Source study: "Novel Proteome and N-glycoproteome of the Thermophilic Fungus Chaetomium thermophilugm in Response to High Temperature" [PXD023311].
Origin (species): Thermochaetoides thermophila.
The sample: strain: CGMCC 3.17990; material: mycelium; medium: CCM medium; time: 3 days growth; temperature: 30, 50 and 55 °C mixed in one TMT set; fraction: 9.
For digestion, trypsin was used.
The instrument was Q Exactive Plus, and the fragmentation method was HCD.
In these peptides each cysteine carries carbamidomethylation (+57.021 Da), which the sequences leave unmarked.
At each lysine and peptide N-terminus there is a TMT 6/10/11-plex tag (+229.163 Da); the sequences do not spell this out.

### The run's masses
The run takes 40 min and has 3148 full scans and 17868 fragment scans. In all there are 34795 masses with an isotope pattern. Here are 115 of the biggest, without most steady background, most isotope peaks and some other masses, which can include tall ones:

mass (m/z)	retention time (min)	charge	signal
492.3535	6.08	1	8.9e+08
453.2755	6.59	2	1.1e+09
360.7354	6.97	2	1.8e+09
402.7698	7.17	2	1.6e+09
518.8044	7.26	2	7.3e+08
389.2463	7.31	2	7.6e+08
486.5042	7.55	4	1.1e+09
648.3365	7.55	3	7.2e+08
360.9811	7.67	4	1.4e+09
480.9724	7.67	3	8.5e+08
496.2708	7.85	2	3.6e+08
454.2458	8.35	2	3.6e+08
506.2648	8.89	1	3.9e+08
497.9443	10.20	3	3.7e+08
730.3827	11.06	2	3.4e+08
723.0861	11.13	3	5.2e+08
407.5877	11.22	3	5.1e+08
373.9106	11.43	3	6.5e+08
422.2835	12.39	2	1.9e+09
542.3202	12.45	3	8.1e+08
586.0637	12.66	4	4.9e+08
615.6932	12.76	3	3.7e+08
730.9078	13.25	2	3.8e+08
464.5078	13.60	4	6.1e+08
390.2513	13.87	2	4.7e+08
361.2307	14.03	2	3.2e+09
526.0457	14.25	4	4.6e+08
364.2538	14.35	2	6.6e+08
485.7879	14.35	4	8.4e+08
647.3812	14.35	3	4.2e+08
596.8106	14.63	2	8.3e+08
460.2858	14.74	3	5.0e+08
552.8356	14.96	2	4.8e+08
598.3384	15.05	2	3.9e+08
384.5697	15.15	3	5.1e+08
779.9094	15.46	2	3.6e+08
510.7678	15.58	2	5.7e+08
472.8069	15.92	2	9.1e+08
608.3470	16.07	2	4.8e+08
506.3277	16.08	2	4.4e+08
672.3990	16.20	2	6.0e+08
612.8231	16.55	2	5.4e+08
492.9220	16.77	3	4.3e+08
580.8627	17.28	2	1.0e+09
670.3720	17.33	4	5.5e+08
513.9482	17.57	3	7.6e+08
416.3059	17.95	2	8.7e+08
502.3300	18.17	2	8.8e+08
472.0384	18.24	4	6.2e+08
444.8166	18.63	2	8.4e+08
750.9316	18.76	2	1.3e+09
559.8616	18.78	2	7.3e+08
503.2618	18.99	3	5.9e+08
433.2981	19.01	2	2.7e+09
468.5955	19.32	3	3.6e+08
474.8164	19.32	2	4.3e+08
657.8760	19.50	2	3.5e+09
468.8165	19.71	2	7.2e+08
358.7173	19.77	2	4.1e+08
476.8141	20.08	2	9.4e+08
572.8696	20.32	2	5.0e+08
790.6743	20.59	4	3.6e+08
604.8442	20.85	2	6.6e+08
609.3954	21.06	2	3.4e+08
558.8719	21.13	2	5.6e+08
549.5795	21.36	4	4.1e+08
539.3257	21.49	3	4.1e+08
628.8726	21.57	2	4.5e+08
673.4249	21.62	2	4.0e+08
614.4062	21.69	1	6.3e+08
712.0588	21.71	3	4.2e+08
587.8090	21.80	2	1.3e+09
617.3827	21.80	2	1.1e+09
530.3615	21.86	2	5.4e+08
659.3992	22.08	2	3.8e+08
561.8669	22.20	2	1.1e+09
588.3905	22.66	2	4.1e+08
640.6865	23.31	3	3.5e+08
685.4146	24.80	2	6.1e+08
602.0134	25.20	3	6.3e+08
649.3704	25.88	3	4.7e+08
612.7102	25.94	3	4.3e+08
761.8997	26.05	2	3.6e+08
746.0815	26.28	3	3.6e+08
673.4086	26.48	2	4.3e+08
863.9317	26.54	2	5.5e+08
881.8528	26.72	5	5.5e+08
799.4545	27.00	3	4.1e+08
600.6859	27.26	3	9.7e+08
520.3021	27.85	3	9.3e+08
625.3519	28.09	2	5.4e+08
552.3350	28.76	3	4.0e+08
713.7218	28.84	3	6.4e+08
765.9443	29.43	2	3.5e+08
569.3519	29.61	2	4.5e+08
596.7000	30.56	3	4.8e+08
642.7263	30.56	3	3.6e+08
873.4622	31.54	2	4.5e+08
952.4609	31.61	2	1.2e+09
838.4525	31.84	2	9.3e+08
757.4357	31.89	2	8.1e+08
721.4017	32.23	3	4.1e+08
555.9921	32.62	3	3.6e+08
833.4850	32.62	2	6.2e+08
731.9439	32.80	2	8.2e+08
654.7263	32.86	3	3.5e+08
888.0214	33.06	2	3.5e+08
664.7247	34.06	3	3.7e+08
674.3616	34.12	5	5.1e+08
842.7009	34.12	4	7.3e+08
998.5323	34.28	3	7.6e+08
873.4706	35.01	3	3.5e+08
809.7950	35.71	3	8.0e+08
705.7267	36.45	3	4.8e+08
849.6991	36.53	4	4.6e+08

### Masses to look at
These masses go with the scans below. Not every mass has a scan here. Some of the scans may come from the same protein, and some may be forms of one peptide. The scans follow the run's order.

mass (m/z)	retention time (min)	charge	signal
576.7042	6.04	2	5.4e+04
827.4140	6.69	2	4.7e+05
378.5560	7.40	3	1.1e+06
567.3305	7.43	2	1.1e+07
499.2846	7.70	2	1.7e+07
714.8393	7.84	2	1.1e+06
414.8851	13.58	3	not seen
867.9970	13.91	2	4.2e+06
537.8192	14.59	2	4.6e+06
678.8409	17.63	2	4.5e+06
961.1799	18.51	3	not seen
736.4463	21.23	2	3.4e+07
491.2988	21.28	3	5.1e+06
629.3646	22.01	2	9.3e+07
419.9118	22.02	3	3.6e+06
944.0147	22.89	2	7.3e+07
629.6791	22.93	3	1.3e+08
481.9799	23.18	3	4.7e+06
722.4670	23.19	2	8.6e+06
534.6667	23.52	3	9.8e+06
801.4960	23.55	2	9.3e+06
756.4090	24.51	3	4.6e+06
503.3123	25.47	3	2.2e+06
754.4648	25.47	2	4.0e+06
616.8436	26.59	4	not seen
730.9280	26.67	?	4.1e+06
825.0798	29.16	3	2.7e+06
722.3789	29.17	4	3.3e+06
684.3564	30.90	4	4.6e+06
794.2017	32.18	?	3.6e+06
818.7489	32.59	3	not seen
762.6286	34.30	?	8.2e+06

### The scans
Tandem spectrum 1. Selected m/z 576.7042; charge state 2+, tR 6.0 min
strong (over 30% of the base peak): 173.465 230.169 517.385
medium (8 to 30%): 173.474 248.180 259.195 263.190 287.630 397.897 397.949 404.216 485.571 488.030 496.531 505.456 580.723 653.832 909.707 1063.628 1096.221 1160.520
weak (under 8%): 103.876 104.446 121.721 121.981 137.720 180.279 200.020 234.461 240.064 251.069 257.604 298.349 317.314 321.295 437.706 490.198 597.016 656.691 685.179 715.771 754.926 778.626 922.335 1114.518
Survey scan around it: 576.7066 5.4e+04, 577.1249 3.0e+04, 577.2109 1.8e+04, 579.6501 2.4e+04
Putative peptide: no reliable match

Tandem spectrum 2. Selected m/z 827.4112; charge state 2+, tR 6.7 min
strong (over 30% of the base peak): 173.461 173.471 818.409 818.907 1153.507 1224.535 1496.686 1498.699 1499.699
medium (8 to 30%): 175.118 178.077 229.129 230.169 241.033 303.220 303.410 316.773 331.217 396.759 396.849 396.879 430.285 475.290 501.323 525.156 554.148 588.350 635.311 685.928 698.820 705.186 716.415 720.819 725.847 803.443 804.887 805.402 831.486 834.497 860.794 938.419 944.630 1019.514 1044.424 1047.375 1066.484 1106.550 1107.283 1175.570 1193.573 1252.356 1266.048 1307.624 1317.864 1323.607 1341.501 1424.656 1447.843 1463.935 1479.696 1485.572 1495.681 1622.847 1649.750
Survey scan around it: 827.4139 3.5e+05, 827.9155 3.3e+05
Putative peptide: TVASQSSESSNTAR
How sure: high, 99%
Peak assignments: 175.118 is y1; 229.129 is y2-NH3; 230.169 is whole tag; 303.220 is a1; 331.217 is b1; 430.285 is b2; 501.323 is b3; 588.350 is b4; 635.311 is y6; 716.415 is b5; 803.443 is b6; 818.409 is precursor-H2O++; 818.907 is precursor-NH3++; 938.419 is y9; 1019.514 is b8; 1066.484 is y10; 1106.550 is b9; 1153.507 is y11; 1175.570 is b10-H2O; 1193.573 is b10; 1224.535 is y12; 1307.624 is b11; 1323.607 is y13; 1479.696 is b13

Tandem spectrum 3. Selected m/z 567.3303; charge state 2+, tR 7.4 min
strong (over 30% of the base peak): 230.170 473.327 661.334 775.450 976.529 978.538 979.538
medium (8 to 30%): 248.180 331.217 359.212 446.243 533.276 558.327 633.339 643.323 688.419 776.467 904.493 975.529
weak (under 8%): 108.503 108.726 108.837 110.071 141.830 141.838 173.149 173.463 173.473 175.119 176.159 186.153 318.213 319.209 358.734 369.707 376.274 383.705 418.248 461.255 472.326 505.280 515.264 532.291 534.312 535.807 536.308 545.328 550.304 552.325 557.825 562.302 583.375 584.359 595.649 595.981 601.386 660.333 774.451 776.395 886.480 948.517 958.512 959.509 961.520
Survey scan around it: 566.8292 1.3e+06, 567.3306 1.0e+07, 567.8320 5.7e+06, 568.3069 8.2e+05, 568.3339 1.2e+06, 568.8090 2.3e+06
Putative peptide: ESSPAGK
How sure: fairly high, 90%
Peak assignments: 230.170 is whole tag; 331.217 is a1; 359.212 is b1; 376.274 is y1; 418.248 is a2; 446.243 is b2; 505.280 is a3; 515.264 is b3-H2O; 533.276 is b3; 558.327 is precursor-H2O++; 583.375 is y4-H2O; 584.359 is y4-NH3; 601.386 is y4; 688.419 is y5; 775.450 is y6

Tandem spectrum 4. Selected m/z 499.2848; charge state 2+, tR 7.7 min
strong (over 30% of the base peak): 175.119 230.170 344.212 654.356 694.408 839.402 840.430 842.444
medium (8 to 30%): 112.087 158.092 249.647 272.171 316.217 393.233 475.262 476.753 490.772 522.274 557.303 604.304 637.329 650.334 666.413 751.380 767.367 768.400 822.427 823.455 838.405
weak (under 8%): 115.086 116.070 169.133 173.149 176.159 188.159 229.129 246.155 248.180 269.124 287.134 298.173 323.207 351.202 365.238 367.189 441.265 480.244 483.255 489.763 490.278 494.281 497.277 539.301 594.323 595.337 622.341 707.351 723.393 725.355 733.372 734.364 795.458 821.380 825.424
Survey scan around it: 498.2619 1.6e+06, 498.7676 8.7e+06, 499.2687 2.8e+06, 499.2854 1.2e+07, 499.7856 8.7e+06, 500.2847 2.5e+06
Putative peptide: NPGPVER
How sure: fairly high, 95%
Peak assignments: 112.087 is imm R-NH3; 158.092 is y1-NH3; 175.119 is y1; 230.170 is whole tag; 287.134 is y2-NH3; 316.217 is a1; 344.212 is b1; 351.202 is int. PGPV; 441.265 is b2; 480.244 is int. PGPVE; 483.255 is y4-NH3; 490.278 is precursor-H2O++; 490.772 is precursor-NH3++; 557.303 is y5; 595.337 is b4; 637.329 is y6-NH3; 654.356 is y6; 666.413 is a5; 694.408 is b5; 795.458 is a6; 823.455 is b6

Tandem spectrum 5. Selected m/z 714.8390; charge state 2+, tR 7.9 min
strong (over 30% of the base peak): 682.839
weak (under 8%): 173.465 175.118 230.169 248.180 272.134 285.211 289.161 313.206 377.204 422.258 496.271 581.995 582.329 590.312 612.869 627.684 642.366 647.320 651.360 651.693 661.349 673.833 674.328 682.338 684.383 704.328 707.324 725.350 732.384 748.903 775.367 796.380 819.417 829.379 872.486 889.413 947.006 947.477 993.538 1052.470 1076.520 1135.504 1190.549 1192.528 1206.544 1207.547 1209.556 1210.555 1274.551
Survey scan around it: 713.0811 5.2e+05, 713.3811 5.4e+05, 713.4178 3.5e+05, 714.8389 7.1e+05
Putative peptide: M[Oxidation]YNAASQENR
How sure: fairly high, 90%
Peak assignments: 175.118 is y1; 230.169 is whole tag; 272.134 is y2-NH3; 289.161 is y2; 377.204 is b1; 590.312 is b3-CH4SO; 661.349 is b4-CH4SO; 682.839 is precursor-CH4SO++; 704.328 is y6; 725.350 is b4; 732.384 is b5-CH4SO; 775.367 is y7; 796.380 is b5; 819.417 is b6-CH4SO; 889.413 is y8; 947.477 is b7-CH4SO; 1052.470 is y9; 1076.520 is b8-CH4SO

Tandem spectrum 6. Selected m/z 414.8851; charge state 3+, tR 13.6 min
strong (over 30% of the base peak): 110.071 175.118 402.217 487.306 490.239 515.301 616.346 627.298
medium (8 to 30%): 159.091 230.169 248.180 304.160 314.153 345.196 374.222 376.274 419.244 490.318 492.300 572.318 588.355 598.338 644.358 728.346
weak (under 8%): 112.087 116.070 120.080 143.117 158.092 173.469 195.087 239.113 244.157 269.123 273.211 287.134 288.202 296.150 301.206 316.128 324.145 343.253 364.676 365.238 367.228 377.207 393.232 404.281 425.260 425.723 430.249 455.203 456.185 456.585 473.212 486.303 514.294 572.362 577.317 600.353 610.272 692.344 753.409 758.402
Putative peptide: DGITHWER
How sure: high, 99%
Peak assignments: 110.071 is imm H; 112.087 is imm R-NH3; 158.092 is y1-NH3; 159.091 is imm W; 175.118 is y1; 230.169 is whole tag; 239.113 is int. TH; 287.134 is y2-NH3; 296.150 is int. HW-CO; 304.160 is y2; 314.153 is y4++; 316.128 is int. WE; 324.145 is int. HW; 345.196 is b1; 364.676 is y5++; 374.222 is a2; 377.207 is b5++; 402.217 is b2; 473.212 is y3-NH3; 487.306 is a3; 490.239 is y3; 515.301 is b3; 588.355 is a4; 598.338 is b4-H2O; 610.272 is y4-NH3; 616.346 is b4; 627.298 is y4; 728.346 is y5; 753.409 is b5

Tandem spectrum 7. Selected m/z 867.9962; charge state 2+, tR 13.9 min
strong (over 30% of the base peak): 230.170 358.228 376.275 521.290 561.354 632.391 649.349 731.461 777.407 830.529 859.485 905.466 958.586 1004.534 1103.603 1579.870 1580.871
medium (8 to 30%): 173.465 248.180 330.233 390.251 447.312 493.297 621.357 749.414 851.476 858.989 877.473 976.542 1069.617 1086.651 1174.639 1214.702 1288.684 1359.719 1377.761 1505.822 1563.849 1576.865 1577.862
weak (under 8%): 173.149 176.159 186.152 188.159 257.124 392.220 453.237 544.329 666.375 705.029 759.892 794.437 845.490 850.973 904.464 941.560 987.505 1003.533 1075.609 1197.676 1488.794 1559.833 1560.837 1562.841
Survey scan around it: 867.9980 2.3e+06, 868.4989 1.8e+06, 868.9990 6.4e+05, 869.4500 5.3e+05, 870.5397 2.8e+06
Putative peptide: QYQQQVVANAK
How sure: high, 99%
Peak assignments: 230.170 is whole tag; 257.124 is int. QQ; 330.233 is a1; 358.228 is b1; 376.275 is y1; 447.312 is y2; 493.297 is a2; 521.290 is b2; 544.329 is y3-NH3; 561.354 is y3; 621.357 is a3; 632.391 is y4; 649.349 is b3; 731.461 is y5; 749.414 is a4; 777.407 is b4; 830.529 is y6; 858.989 is precursor-H2O++; 859.485 is precursor-NH3++; 877.473 is a5; 905.466 is b5; 941.560 is y7-NH3; 958.586 is y7; 976.542 is a6; 987.505 is b6-NH3; 1004.534 is b6; 1069.617 is y8-NH3; 1075.609 is a7; 1086.651 is y8; 1103.603 is b7; 1174.639 is b8; 1197.676 is y9-NH3; 1214.702 is y9; 1288.684 is b9; 1359.719 is b10; 1377.761 is y10

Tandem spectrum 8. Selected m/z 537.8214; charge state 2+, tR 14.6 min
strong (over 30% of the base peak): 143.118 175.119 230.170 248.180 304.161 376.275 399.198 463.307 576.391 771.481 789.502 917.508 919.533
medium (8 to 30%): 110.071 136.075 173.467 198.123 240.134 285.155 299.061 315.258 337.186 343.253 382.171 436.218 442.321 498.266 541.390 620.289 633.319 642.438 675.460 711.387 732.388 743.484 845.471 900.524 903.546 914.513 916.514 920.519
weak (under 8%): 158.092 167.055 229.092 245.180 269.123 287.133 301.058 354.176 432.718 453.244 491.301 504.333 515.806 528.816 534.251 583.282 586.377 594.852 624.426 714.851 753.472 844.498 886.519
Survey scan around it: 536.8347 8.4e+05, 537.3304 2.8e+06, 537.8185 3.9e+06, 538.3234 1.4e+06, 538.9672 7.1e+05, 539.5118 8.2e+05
Putative peptide: IVVTEER
How sure: high, 99%
Peak assignments: 158.092 is y1-NH3; 175.119 is y1; 230.170 is whole tag; 287.133 is y2-NH3; 304.161 is y2; 315.258 is a1; 343.253 is b1; 442.321 is b2; 528.816 is precursor-H2O++; 534.251 is y4; 541.390 is b3; 624.426 is b4-H2O; 633.319 is y5; 642.438 is b4; 732.388 is y6; 743.484 is a5; 753.472 is b5-H2O; 771.481 is b5; 900.524 is b6

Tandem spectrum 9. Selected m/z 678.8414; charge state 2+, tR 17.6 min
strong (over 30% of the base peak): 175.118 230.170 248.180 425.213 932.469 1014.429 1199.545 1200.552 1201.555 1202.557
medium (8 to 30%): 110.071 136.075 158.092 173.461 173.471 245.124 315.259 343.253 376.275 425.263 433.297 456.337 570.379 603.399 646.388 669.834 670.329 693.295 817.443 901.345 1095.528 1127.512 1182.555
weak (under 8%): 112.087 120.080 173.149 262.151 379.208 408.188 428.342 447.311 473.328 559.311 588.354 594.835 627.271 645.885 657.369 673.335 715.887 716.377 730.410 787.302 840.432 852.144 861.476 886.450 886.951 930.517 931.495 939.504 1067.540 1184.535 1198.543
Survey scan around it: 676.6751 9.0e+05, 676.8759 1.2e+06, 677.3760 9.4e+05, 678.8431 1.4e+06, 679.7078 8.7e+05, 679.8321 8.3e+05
Putative peptide: LLNCSDYSR
How sure: high, 99%
Peak assignments: 112.087 is imm R-NH3; 136.075 is imm Y; 158.092 is y1-NH3; 175.118 is y1; 230.170 is whole tag; 245.124 is y2-NH3; 262.151 is y2; 315.259 is a1; 343.253 is b1; 408.188 is y3-NH3; 425.213 is y3; 428.342 is a2; 456.337 is b2; 570.379 is b3; 627.271 is y5; 669.834 is precursor-H2O++; 670.329 is precursor-NH3++; 730.410 is b4; 787.302 is y6; 817.443 is b5; 901.345 is y7; 932.469 is b6; 1014.429 is y8; 1067.540 is a7; 1095.528 is b7; 1182.555 is b8

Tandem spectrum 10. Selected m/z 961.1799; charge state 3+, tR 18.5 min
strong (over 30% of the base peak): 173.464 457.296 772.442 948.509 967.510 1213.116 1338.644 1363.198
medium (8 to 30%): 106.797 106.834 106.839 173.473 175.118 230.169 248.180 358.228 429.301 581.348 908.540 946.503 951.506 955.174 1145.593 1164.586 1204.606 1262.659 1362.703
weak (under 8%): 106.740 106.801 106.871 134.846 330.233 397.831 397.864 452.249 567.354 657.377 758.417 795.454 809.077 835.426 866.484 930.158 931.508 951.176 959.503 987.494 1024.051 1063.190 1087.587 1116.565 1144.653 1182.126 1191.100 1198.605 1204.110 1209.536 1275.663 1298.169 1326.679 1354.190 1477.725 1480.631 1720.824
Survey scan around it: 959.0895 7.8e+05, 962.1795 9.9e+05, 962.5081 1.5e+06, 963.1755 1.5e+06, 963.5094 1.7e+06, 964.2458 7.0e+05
Putative peptide: GAVPPSGIPRPVADTSSDIGTSAVSASR
How sure: fairly high, 90%
Peak assignments: 175.118 is y1; 230.169 is whole tag; 330.233 is a2; 358.228 is b2; 429.301 is a3; 452.249 is int. PPSGI; 457.296 is b3; 581.348 is b10++; 772.442 is b14++; 795.454 is b7; 809.077 is y25+++; 835.426 is y9; 866.484 is b16++; 908.540 is b8; 948.509 is y10; 955.174 is precursor-H2O+++; 967.510 is b18++; 987.494 is y20++; 1024.051 is b19++; 1164.586 is y24++; 1182.126 is b23++; 1204.110 is y25-H2O++; 1204.606 is y25-NH3++; 1213.116 is y25++; 1262.659 is y26++; 1298.169 is y27++; 1338.644 is y14; 1720.824 is y18

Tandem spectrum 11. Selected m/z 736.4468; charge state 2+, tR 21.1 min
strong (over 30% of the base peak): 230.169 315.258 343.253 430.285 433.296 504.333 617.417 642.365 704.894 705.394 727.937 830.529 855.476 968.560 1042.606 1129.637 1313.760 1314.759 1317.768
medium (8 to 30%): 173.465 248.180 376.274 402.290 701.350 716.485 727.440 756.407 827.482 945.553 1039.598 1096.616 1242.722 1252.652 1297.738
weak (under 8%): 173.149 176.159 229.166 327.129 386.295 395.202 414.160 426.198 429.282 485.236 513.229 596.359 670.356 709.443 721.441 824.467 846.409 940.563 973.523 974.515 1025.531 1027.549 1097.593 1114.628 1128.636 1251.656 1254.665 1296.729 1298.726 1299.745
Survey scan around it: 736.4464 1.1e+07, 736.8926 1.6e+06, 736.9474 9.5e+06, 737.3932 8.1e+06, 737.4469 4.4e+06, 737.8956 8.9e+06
Putative peptide: ISPDNVIAGK
How sure: high, 99%
Peak assignments: 230.169 is whole tag; 315.258 is a1; 327.129 is int. PDN; 343.253 is b1; 376.274 is y1; 402.290 is a2; 414.160 is int. SPDN; 426.198 is int. PDNV; 430.285 is b2; 433.296 is y2; 504.333 is y3; 617.417 is y4; 642.365 is b4; 716.485 is y5; 727.440 is precursor-H2O++; 727.937 is precursor-NH3++; 756.407 is b5; 827.482 is a6; 830.529 is y6; 855.476 is b6; 940.563 is a7; 945.553 is y7; 968.560 is b7; 1039.598 is b8; 1042.606 is y8; 1096.616 is b9; 1129.637 is y9

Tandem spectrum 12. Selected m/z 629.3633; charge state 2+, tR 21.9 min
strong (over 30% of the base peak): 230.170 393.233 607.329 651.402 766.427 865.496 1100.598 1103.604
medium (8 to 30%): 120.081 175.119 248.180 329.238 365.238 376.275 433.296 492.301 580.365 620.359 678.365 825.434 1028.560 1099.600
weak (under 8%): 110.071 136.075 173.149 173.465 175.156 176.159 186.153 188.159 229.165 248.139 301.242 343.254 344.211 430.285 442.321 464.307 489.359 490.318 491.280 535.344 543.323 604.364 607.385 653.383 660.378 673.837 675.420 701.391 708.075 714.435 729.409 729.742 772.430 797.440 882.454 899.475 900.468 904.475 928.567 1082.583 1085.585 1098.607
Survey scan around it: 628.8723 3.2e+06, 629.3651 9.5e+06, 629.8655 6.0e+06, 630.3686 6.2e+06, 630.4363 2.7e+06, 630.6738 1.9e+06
Putative peptide: YVDAFGK
How sure: high, 99%
Peak assignments: 120.081 is imm F; 136.075 is imm Y; 230.170 is whole tag; 365.238 is a1; 376.275 is y1; 393.233 is b1; 433.296 is y2; 464.307 is a2; 492.301 is b2; 580.365 is y3; 607.329 is b3; 620.359 is precursor-H2O++; 651.402 is y4; 678.365 is b4; 766.427 is y5; 797.440 is a5; 825.434 is b5; 865.496 is y6; 882.454 is b6
Likely co-fragmented peptide: AM[Oxidation]LGATNPLASAPGTIR (3+, m/z 629.35): 175.119 is y1; 543.323 is y5; 701.391 is y7; 772.430 is y8; 904.475 is b7

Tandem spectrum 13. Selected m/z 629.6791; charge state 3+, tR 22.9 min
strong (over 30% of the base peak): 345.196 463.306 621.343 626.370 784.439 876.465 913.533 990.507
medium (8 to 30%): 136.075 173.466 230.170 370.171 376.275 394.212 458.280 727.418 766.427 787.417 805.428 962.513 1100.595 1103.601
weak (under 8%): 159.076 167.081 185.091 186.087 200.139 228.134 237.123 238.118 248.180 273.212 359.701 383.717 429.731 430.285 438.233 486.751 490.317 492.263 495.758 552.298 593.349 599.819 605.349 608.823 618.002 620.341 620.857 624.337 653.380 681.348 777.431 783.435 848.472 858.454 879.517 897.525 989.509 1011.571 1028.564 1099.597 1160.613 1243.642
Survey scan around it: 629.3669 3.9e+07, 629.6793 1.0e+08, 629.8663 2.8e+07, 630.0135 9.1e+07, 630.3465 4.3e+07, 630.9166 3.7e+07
Putative peptide: DLADRLM[Oxidation]AGFSSK isolated at M+2
How sure: fairly high, 95%
Peak assignments: 230.170 is whole tag; 345.196 is b1; 376.275 is y1; 430.285 is a2; 458.280 is b2; 463.306 is y2; 486.751 is y7++; 621.343 is y9++; 913.533 is b6

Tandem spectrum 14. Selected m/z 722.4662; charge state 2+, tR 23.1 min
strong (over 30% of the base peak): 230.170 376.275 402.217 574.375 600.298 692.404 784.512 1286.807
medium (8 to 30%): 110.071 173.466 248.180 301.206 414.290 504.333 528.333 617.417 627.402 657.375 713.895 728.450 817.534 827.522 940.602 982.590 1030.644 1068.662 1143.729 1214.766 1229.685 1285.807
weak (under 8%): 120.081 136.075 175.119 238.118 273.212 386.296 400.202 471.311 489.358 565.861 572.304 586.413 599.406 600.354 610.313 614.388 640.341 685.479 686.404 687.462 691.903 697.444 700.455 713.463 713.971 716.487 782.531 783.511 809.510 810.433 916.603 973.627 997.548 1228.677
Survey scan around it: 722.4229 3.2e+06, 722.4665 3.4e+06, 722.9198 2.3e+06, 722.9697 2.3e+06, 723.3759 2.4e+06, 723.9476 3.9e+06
Putative peptide: ALGGVTVLQK
How sure: high, 99%
Peak assignments: 230.170 is whole tag; 273.212 is a1; 301.206 is b1; 376.275 is y1; 386.296 is a2; 414.290 is b2; 471.311 is b3; 504.333 is y2; 528.333 is b4; 599.406 is y3-H2O; 617.417 is y3; 627.402 is b5; 700.455 is a6; 713.463 is precursor-H2O++; 716.487 is y4; 728.450 is b6; 809.510 is b7-H2O; 817.534 is y5; 827.522 is b7; 916.603 is y6; 940.602 is b8; 973.627 is y7; 1030.644 is y8; 1068.662 is b9; 1143.729 is y9

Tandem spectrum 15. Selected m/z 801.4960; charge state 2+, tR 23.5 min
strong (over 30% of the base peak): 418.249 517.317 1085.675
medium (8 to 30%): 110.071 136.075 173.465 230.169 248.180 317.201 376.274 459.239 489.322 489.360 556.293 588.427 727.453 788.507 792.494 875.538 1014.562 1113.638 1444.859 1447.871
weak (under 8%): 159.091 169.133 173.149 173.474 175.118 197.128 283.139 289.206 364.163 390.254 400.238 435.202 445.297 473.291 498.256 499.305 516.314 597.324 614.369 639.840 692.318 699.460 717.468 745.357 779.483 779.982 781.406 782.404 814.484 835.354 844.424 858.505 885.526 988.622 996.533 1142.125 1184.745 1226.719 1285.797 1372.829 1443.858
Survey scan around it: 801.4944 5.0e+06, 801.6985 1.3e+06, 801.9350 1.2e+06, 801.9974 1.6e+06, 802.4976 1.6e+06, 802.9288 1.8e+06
Putative peptide: STVPISAEVLK
How sure: high, 99%
Peak assignments: 169.133 is int. VP-CO; 197.128 is int. VP; 230.169 is whole tag; 289.206 is a1; 317.201 is b1; 376.274 is y1; 390.254 is a2; 400.238 is b2-H2O; 418.249 is b2; 489.322 is a3; 489.360 is y2; 498.256 is int. PISAE; 499.305 is b3-H2O; 517.317 is b3; 588.427 is y3; 597.324 is int. PISAEV; 614.369 is b4; 699.460 is y4-H2O; 717.468 is y4; 727.453 is b5; 788.507 is y5; 792.494 is precursor-H2O++; 814.484 is b6; 858.505 is y6-NH3; 875.538 is y6; 885.526 is b7; 988.622 is y7; 1014.562 is b8; 1085.675 is y8; 1113.638 is b9; 1184.745 is y9; 1226.719 is b10; 1285.797 is y10

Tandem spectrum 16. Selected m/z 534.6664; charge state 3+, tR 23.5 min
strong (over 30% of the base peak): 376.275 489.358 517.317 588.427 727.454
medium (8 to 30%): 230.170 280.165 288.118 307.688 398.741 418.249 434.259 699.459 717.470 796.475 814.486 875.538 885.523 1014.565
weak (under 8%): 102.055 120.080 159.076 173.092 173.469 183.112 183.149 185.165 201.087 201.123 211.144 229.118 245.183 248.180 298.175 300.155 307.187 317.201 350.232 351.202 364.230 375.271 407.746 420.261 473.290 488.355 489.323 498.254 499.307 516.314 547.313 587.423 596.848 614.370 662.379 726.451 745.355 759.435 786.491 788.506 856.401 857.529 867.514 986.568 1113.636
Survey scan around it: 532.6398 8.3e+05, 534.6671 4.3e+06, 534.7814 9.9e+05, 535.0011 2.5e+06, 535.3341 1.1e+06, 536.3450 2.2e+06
Same neutral mass as scan 15, in a different charge state and at about the same time. Recurring here: that scan's b8, b9, y1, y2, y3, y4, y5 and y6.
Putative peptide: STVPISAEVLK
How sure: high, 99%
Peak assignments: 102.055 is imm E; 159.076 is int. SA; 173.092 is int. AE-CO; 183.112 is int. TV-H2O; 183.149 is int. PI-CO; 201.087 is int. AE; 201.123 is int. TV; 211.144 is int. PI; 229.118 is int. EV; 230.170 is whole tag; 245.183 is y2++; 280.165 is int. TVP-H2O; 288.118 is int. SAE; 298.175 is int. TVP; 300.155 is int. AEV; 317.201 is b1; 350.232 is y4-H2O++; 376.275 is y1; 418.249 is b2; 489.323 is a3; 489.358 is y2; 498.254 is int. PISAE; 499.307 is b3-H2O; 517.317 is b3; 588.427 is y3; 614.370 is b4; 699.459 is y4-H2O; 717.470 is y4; 727.454 is b5; 786.491 is a6; 788.506 is y5; 796.475 is b6-H2O; 814.486 is b6; 857.529 is y6-H2O; 867.514 is b7-H2O; 875.538 is y6; 885.523 is b7; 986.568 is a8; 1014.565 is b8; 1113.636 is b9

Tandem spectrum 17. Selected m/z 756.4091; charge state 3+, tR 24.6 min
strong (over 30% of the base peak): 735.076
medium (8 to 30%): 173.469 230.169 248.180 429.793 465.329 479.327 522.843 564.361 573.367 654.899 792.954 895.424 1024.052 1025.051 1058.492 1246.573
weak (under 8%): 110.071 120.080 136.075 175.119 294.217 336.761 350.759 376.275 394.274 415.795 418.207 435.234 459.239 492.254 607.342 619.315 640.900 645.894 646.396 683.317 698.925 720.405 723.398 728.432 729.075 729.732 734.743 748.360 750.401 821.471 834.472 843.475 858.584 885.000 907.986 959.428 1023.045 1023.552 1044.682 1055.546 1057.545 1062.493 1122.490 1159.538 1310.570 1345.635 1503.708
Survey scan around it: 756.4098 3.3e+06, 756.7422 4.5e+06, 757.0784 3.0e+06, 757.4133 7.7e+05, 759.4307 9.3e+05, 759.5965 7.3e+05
Putative peptide: KISAVSTYFETM[Oxidation]PYR
How sure: high, 99%
Peak assignments: 120.080 is imm F; 136.075 is imm Y; 175.119 is y1; 230.169 is whole tag; 294.217 is b1++; 350.759 is b2++; 394.274 is b3++; 418.207 is y3-NH3; 429.793 is b4++; 435.234 is y3; 479.327 is b5++; 522.843 is b6++; 564.361 is b7-H2O++; 573.367 is b7++; 619.315 is y5-CH4SO; 645.894 is b8-H2O++; 646.396 is b8-H2O++ 13C; 654.899 is b8++; 683.317 is y5; 728.432 is b9++; 735.076 is precursor-CH4SO+++; 748.360 is y6-CH4SO; 750.401 is precursor-H2O+++; 792.954 is b10++; 834.472 is b11-H2O++; 843.475 is b11++; 858.584 is b4; 895.424 is y7-CH4SO; 907.986 is b12-H2O++; 959.428 is y7; 1044.682 is b6; 1058.492 is y8-CH4SO; 1122.490 is y8; 1159.538 is y9-CH4SO; 1246.573 is y10-CH4SO; 1310.570 is y10; 1345.635 is y11-CH4SO; 1503.708 is y13-CH4SO

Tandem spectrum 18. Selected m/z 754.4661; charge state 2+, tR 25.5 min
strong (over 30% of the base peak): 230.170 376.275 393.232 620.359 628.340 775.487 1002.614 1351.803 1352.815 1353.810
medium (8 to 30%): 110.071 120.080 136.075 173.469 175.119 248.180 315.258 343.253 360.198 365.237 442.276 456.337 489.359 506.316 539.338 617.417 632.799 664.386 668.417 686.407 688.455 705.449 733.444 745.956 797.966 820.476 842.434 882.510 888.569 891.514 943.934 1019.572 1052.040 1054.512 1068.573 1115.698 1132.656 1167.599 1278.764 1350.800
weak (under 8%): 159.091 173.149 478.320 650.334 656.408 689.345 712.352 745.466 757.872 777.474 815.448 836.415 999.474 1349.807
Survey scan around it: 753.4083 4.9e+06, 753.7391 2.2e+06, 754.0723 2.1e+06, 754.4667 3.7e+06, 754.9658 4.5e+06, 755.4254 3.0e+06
Putative peptide: YINISAQLK
How sure: high, 99%
Peak assignments: 136.075 is imm Y; 230.170 is whole tag; 365.237 is a1; 376.275 is y1; 393.232 is b1; 478.320 is a2; 489.359 is y2; 506.316 is b2; 617.417 is y3; 620.359 is b3; 688.455 is y4; 705.449 is a4; 733.444 is b4; 745.466 is precursor-H2O++; 745.956 is precursor-NH3++; 775.487 is y5; 820.476 is b5; 888.569 is y6; 891.514 is b6; 1002.614 is y7; 1019.572 is b7; 1115.698 is y8; 1132.656 is b8

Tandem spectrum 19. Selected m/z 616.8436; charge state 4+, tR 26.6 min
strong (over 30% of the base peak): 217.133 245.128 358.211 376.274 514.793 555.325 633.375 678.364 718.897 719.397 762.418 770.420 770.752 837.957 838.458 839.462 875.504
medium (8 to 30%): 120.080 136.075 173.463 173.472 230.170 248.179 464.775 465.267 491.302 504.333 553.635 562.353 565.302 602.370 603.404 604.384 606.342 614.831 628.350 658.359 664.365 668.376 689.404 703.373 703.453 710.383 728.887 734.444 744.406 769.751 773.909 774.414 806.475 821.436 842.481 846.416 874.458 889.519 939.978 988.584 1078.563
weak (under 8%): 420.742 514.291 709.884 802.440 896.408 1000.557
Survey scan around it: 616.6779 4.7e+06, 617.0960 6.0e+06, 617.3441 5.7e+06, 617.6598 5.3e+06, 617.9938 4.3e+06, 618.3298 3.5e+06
Putative peptide: KYYDTPEFRPFWK
How sure: high, 99%
Peak assignments: 120.080 is imm F; 136.075 is imm Y; 230.170 is whole tag; 376.274 is y1; 514.793 is b4++; 553.635 is b9+++; 555.325 is y6++; 562.353 is y2; 668.376 is y8++; 678.364 is b7++; 710.383 is y9-NH3++; 718.897 is y9++; 719.397 is y9++ 13C; 806.475 is y4; 821.436 is b9-NH3++

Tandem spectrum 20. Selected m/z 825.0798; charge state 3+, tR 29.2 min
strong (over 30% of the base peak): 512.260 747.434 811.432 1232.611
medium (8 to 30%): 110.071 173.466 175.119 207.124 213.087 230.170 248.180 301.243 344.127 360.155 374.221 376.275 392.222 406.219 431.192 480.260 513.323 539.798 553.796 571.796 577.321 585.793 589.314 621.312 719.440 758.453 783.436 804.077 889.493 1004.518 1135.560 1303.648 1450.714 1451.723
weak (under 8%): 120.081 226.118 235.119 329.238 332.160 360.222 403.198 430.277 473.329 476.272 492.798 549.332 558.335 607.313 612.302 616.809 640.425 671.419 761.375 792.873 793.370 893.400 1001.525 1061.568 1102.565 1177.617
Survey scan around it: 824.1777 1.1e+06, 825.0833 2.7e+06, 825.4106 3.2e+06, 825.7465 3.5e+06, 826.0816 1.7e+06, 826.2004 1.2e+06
Putative peptide: VM[Oxidation]TPHPDFAPMDMSIQAALR
How sure: high, 99%
Peak assignments: 110.071 is imm H; 120.081 is imm F; 175.119 is y1; 207.124 is int. PH-CO; 213.087 is int. PD; 230.170 is whole tag; 235.119 is int. PH; 301.243 is a1; 329.238 is b1; 344.127 is int. PMD; 360.155 is int. PDF; 406.219 is b5++; 430.277 is y4; 431.192 is int. PDFA; 476.272 is b2; 512.260 is b7++; 513.323 is b3-CH4SO; 549.332 is a3; 558.335 is y5; 577.321 is b3; 585.793 is b8++; 612.302 is b9-H2O++; 616.809 is y11++; 621.312 is b9++; 671.419 is y6; 747.434 is b5-CH4SO; 758.453 is y7; 783.436 is a5; 792.873 is b12++; 793.370 is b12++ 13C; 811.432 is b5; 889.493 is y8; 1004.518 is y9; 1135.560 is y10; 1177.617 is b9-CH4SO; 1232.611 is y11; 1303.648 is y12; 1450.714 is y13; 1451.723 is y13 13C

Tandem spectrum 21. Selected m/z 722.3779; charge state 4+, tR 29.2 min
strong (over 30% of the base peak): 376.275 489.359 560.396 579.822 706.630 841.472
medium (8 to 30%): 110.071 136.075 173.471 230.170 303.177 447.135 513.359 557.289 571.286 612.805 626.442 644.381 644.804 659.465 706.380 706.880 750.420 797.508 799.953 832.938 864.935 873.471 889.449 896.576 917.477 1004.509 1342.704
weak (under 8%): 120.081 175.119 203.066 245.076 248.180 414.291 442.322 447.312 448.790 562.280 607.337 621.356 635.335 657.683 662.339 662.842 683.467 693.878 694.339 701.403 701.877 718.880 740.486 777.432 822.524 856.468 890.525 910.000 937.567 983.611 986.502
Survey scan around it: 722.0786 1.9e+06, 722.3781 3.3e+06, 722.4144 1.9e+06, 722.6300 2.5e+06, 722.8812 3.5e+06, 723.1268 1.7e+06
Putative peptide: LVSDGTDSHM[Oxidation]VLLDLRPFNLDGAR
How sure: high, 99%
Peak assignments: 110.071 is imm H; 120.081 is imm F; 175.119 is y1; 203.066 is int. SD; 230.170 is whole tag; 303.177 is y3; 442.322 is b2; 562.280 is b9-H2O++; 571.286 is b9++; 579.822 is y10++; 644.381 is b4; 644.804 is b10++; 693.878 is y12++; 694.339 is b11++; 701.403 is b5; 706.380 is precursor-CH4SO++++; 706.630 is precursor-CH4SO++++ 13C; 706.880 is precursor-CH4SO++++ 13C2; 750.420 is y13++; 799.953 is y14++; 841.472 is y15-CH4SO++; 864.935 is b14++; 873.471 is y15++; 889.449 is y8; 917.477 is b7; 986.502 is b8-H2O; 1004.509 is b8

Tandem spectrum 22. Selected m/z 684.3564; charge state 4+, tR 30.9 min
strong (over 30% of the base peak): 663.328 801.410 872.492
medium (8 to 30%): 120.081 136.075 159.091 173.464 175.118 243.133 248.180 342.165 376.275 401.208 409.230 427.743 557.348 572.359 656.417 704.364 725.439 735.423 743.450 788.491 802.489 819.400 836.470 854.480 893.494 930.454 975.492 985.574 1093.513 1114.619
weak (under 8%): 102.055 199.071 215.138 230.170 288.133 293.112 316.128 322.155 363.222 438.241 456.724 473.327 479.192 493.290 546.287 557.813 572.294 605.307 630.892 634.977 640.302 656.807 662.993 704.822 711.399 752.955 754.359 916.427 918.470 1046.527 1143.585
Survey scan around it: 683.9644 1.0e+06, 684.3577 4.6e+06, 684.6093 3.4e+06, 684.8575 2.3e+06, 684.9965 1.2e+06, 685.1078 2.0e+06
Putative peptide: VVEVSELELVEWYEPGTHPHR
How sure: high, 99%
Peak assignments: 102.055 is imm E; 136.075 is imm Y; 159.091 is imm W; 175.118 is y1; 215.138 is int. EL-CO; 230.170 is whole tag; 243.133 is int. EL; 288.133 is int. EW-CO; 293.112 is int. YE; 316.128 is int. EW; 401.208 is y7++; 409.230 is y3; 456.724 is y8-H2O++; 479.192 is int. EWY; 546.287 is y4; 557.348 is b3; 640.302 is y10++; 656.417 is b4; 704.364 is y6; 704.822 is y11++; 725.439 is b5-H2O; 743.450 is b5; 754.359 is y12++; 801.410 is y7; 854.480 is b6-H2O; 872.492 is b6; 930.454 is y8; 985.574 is b7; 1093.513 is y9; 1114.619 is b8

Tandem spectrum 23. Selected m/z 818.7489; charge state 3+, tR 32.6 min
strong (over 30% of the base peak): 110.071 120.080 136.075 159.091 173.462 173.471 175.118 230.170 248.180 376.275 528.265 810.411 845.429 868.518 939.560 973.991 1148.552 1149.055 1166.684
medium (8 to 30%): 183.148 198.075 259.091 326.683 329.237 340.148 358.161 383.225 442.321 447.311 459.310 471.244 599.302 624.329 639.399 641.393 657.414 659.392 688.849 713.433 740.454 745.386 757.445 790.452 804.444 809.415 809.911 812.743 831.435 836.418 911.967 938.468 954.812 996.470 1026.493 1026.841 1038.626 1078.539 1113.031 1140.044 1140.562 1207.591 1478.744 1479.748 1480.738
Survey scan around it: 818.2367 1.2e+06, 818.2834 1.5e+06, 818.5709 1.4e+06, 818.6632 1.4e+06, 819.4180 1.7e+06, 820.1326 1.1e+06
Putative peptide: SGEEEKEELEAWAWFR
How sure: high, 99%
Peak assignments: 120.080 is imm F; 159.091 is imm W; 175.118 is y1; 230.170 is whole tag; 624.329 is b7++; 688.849 is b8++; 745.386 is b9++; 809.911 is b10++; 810.411 is b10++ 13C; 812.743 is precursor-H2O+++; 836.418 is y6; 845.429 is b11++; 911.967 is y12++; 938.468 is b12++; 973.991 is b13++; 1078.539 is y8; 1140.562 is b15++; 1207.591 is y9

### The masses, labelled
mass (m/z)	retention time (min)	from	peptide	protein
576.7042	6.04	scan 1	not assigned	-
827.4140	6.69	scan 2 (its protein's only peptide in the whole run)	TVASQSSESSNTAR	Uncharacterized protein (G0RYC0) (rests on one peptide)
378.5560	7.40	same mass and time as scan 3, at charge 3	ESSPAGK	tRNA pseudouridine(55) synthase (G0SE35)
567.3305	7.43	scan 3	ESSPAGK	tRNA pseudouridine(55) synthase (G0SE35)
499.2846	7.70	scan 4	NPGPVER	Putative 40S ribosomal protein (G0S2Y0)
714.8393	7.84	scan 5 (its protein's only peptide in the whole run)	M[Oxidation]YNAASQENR	Transcription factor SWI6 (G0SG28) (rests on one peptide)
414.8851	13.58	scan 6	DGITHWER	DNA-directed RNA polymerase subunit beta (G0SBR6)
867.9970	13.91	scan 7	QYQQQVVANAK	Serine hydroxymethyltransferase (G0S282)
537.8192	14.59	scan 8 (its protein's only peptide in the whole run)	IVVTEER	Putative K(+)/H(+) antiporter protein (G0SA69) (rests on one peptide)
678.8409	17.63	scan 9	LLNCSDYSR	DNA-directed RNA polymerase subunit beta (G0SBR6)
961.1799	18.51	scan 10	GAVPPSGIPRPVADTSSDIGTSAVSASR	Putative 40S ribosomal protein (G0S2Y0)
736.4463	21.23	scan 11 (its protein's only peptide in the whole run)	ISPDNVIAGK	GMP synthase [glutamine-hydrolyzing] (G0S7K1) (rests on one peptide)
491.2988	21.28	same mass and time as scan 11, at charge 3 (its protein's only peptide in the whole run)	ISPDNVIAGK	GMP synthase [glutamine-hydrolyzing] (G0S7K1) (rests on one peptide)
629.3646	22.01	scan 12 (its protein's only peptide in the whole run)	YVDAFGK	Prohibitin-like protein (G0SAB8) (rests on one peptide)
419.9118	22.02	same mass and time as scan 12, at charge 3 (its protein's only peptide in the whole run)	YVDAFGK	Prohibitin-like protein (G0SAB8) (rests on one peptide)
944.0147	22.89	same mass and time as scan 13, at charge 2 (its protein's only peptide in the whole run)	DLADRLM[Oxidation]AGFSSK isolated at M+2	alpha-1,2-Mannosidase (G0SBM0) (rests on one peptide)
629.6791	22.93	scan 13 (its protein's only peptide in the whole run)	DLADRLM[Oxidation]AGFSSK isolated at M+2	alpha-1,2-Mannosidase (G0SBM0) (rests on one peptide)
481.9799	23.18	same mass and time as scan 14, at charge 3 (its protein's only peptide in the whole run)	ALGGVTVLQK	ATP-dependent (S)-NAD(P)H-hydrate dehydratase (G0SHQ7) (rests on one peptide)
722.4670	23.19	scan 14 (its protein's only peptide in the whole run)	ALGGVTVLQK	ATP-dependent (S)-NAD(P)H-hydrate dehydratase (G0SHQ7) (rests on one peptide)
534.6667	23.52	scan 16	STVPISAEVLK	Malate dehydrogenase (G0SHJ7)
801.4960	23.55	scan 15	STVPISAEVLK	Malate dehydrogenase (G0SHJ7)
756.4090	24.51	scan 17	KISAVSTYFETM[Oxidation]PYR	Serine hydroxymethyltransferase (G0S282)
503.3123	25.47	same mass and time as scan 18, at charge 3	YINISAQLK	Putative 40S ribosomal protein (G0S2Y0)
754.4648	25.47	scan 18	YINISAQLK	Putative 40S ribosomal protein (G0S2Y0)
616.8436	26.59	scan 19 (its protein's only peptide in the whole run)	KYYDTPEFRPFWK	Amidohydrolase-related domain-containing protein (G0SEQ2) (rests on one peptide)
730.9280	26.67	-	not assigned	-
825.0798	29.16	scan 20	VM[Oxidation]TPHPDFAPMDMSIQAALR	Putative 40S ribosomal protein (G0S2Y0)
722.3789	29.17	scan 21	LVSDGTDSHM[Oxidation]VLLDLRPFNLDGAR	Serine hydroxymethyltransferase (G0S282)
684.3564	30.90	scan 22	VVEVSELELVEWYEPGTHPHR	tRNA pseudouridine(55) synthase (G0SE35)
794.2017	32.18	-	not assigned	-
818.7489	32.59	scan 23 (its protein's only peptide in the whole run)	SGEEEKEELEAWAWFR	Serine hydrolase domain-containing protein (G0S0N8) (rests on one peptide)
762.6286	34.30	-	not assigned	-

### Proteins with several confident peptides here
- Scans 3 and 22: 2 peptides of tRNA pseudouridine(55) synthase (CTHT_0062270, G0SE35, Chaetomium thermophilum). These scans cover residues 185-205 and 420-426 of its 454 residues.
- Scans 4, 10, 18 and 20: 4 peptides of Putative 40S ribosomal protein (CTHT_0018890, G0S2Y0, Chaetomium thermophilum). These scans cover residues 17-44, 321-340 and 1046-1061 of its 1118 residues.
- Scans 6 and 9: 2 peptides of DNA-directed RNA polymerase subunit beta (CTHT_0054520, G0SBR6, Chaetomium thermophilum). These scans cover residues 879-886 and 1104-1112 of its 1235 residues.
- Scans 7, 17 and 21: 3 peptides of Serine hydroxymethyltransferase (CTHT_0016310, G0S282, Chaetomium thermophilum). These scans cover residues 158-172, 325-335 and 348-371 of its 487 residues.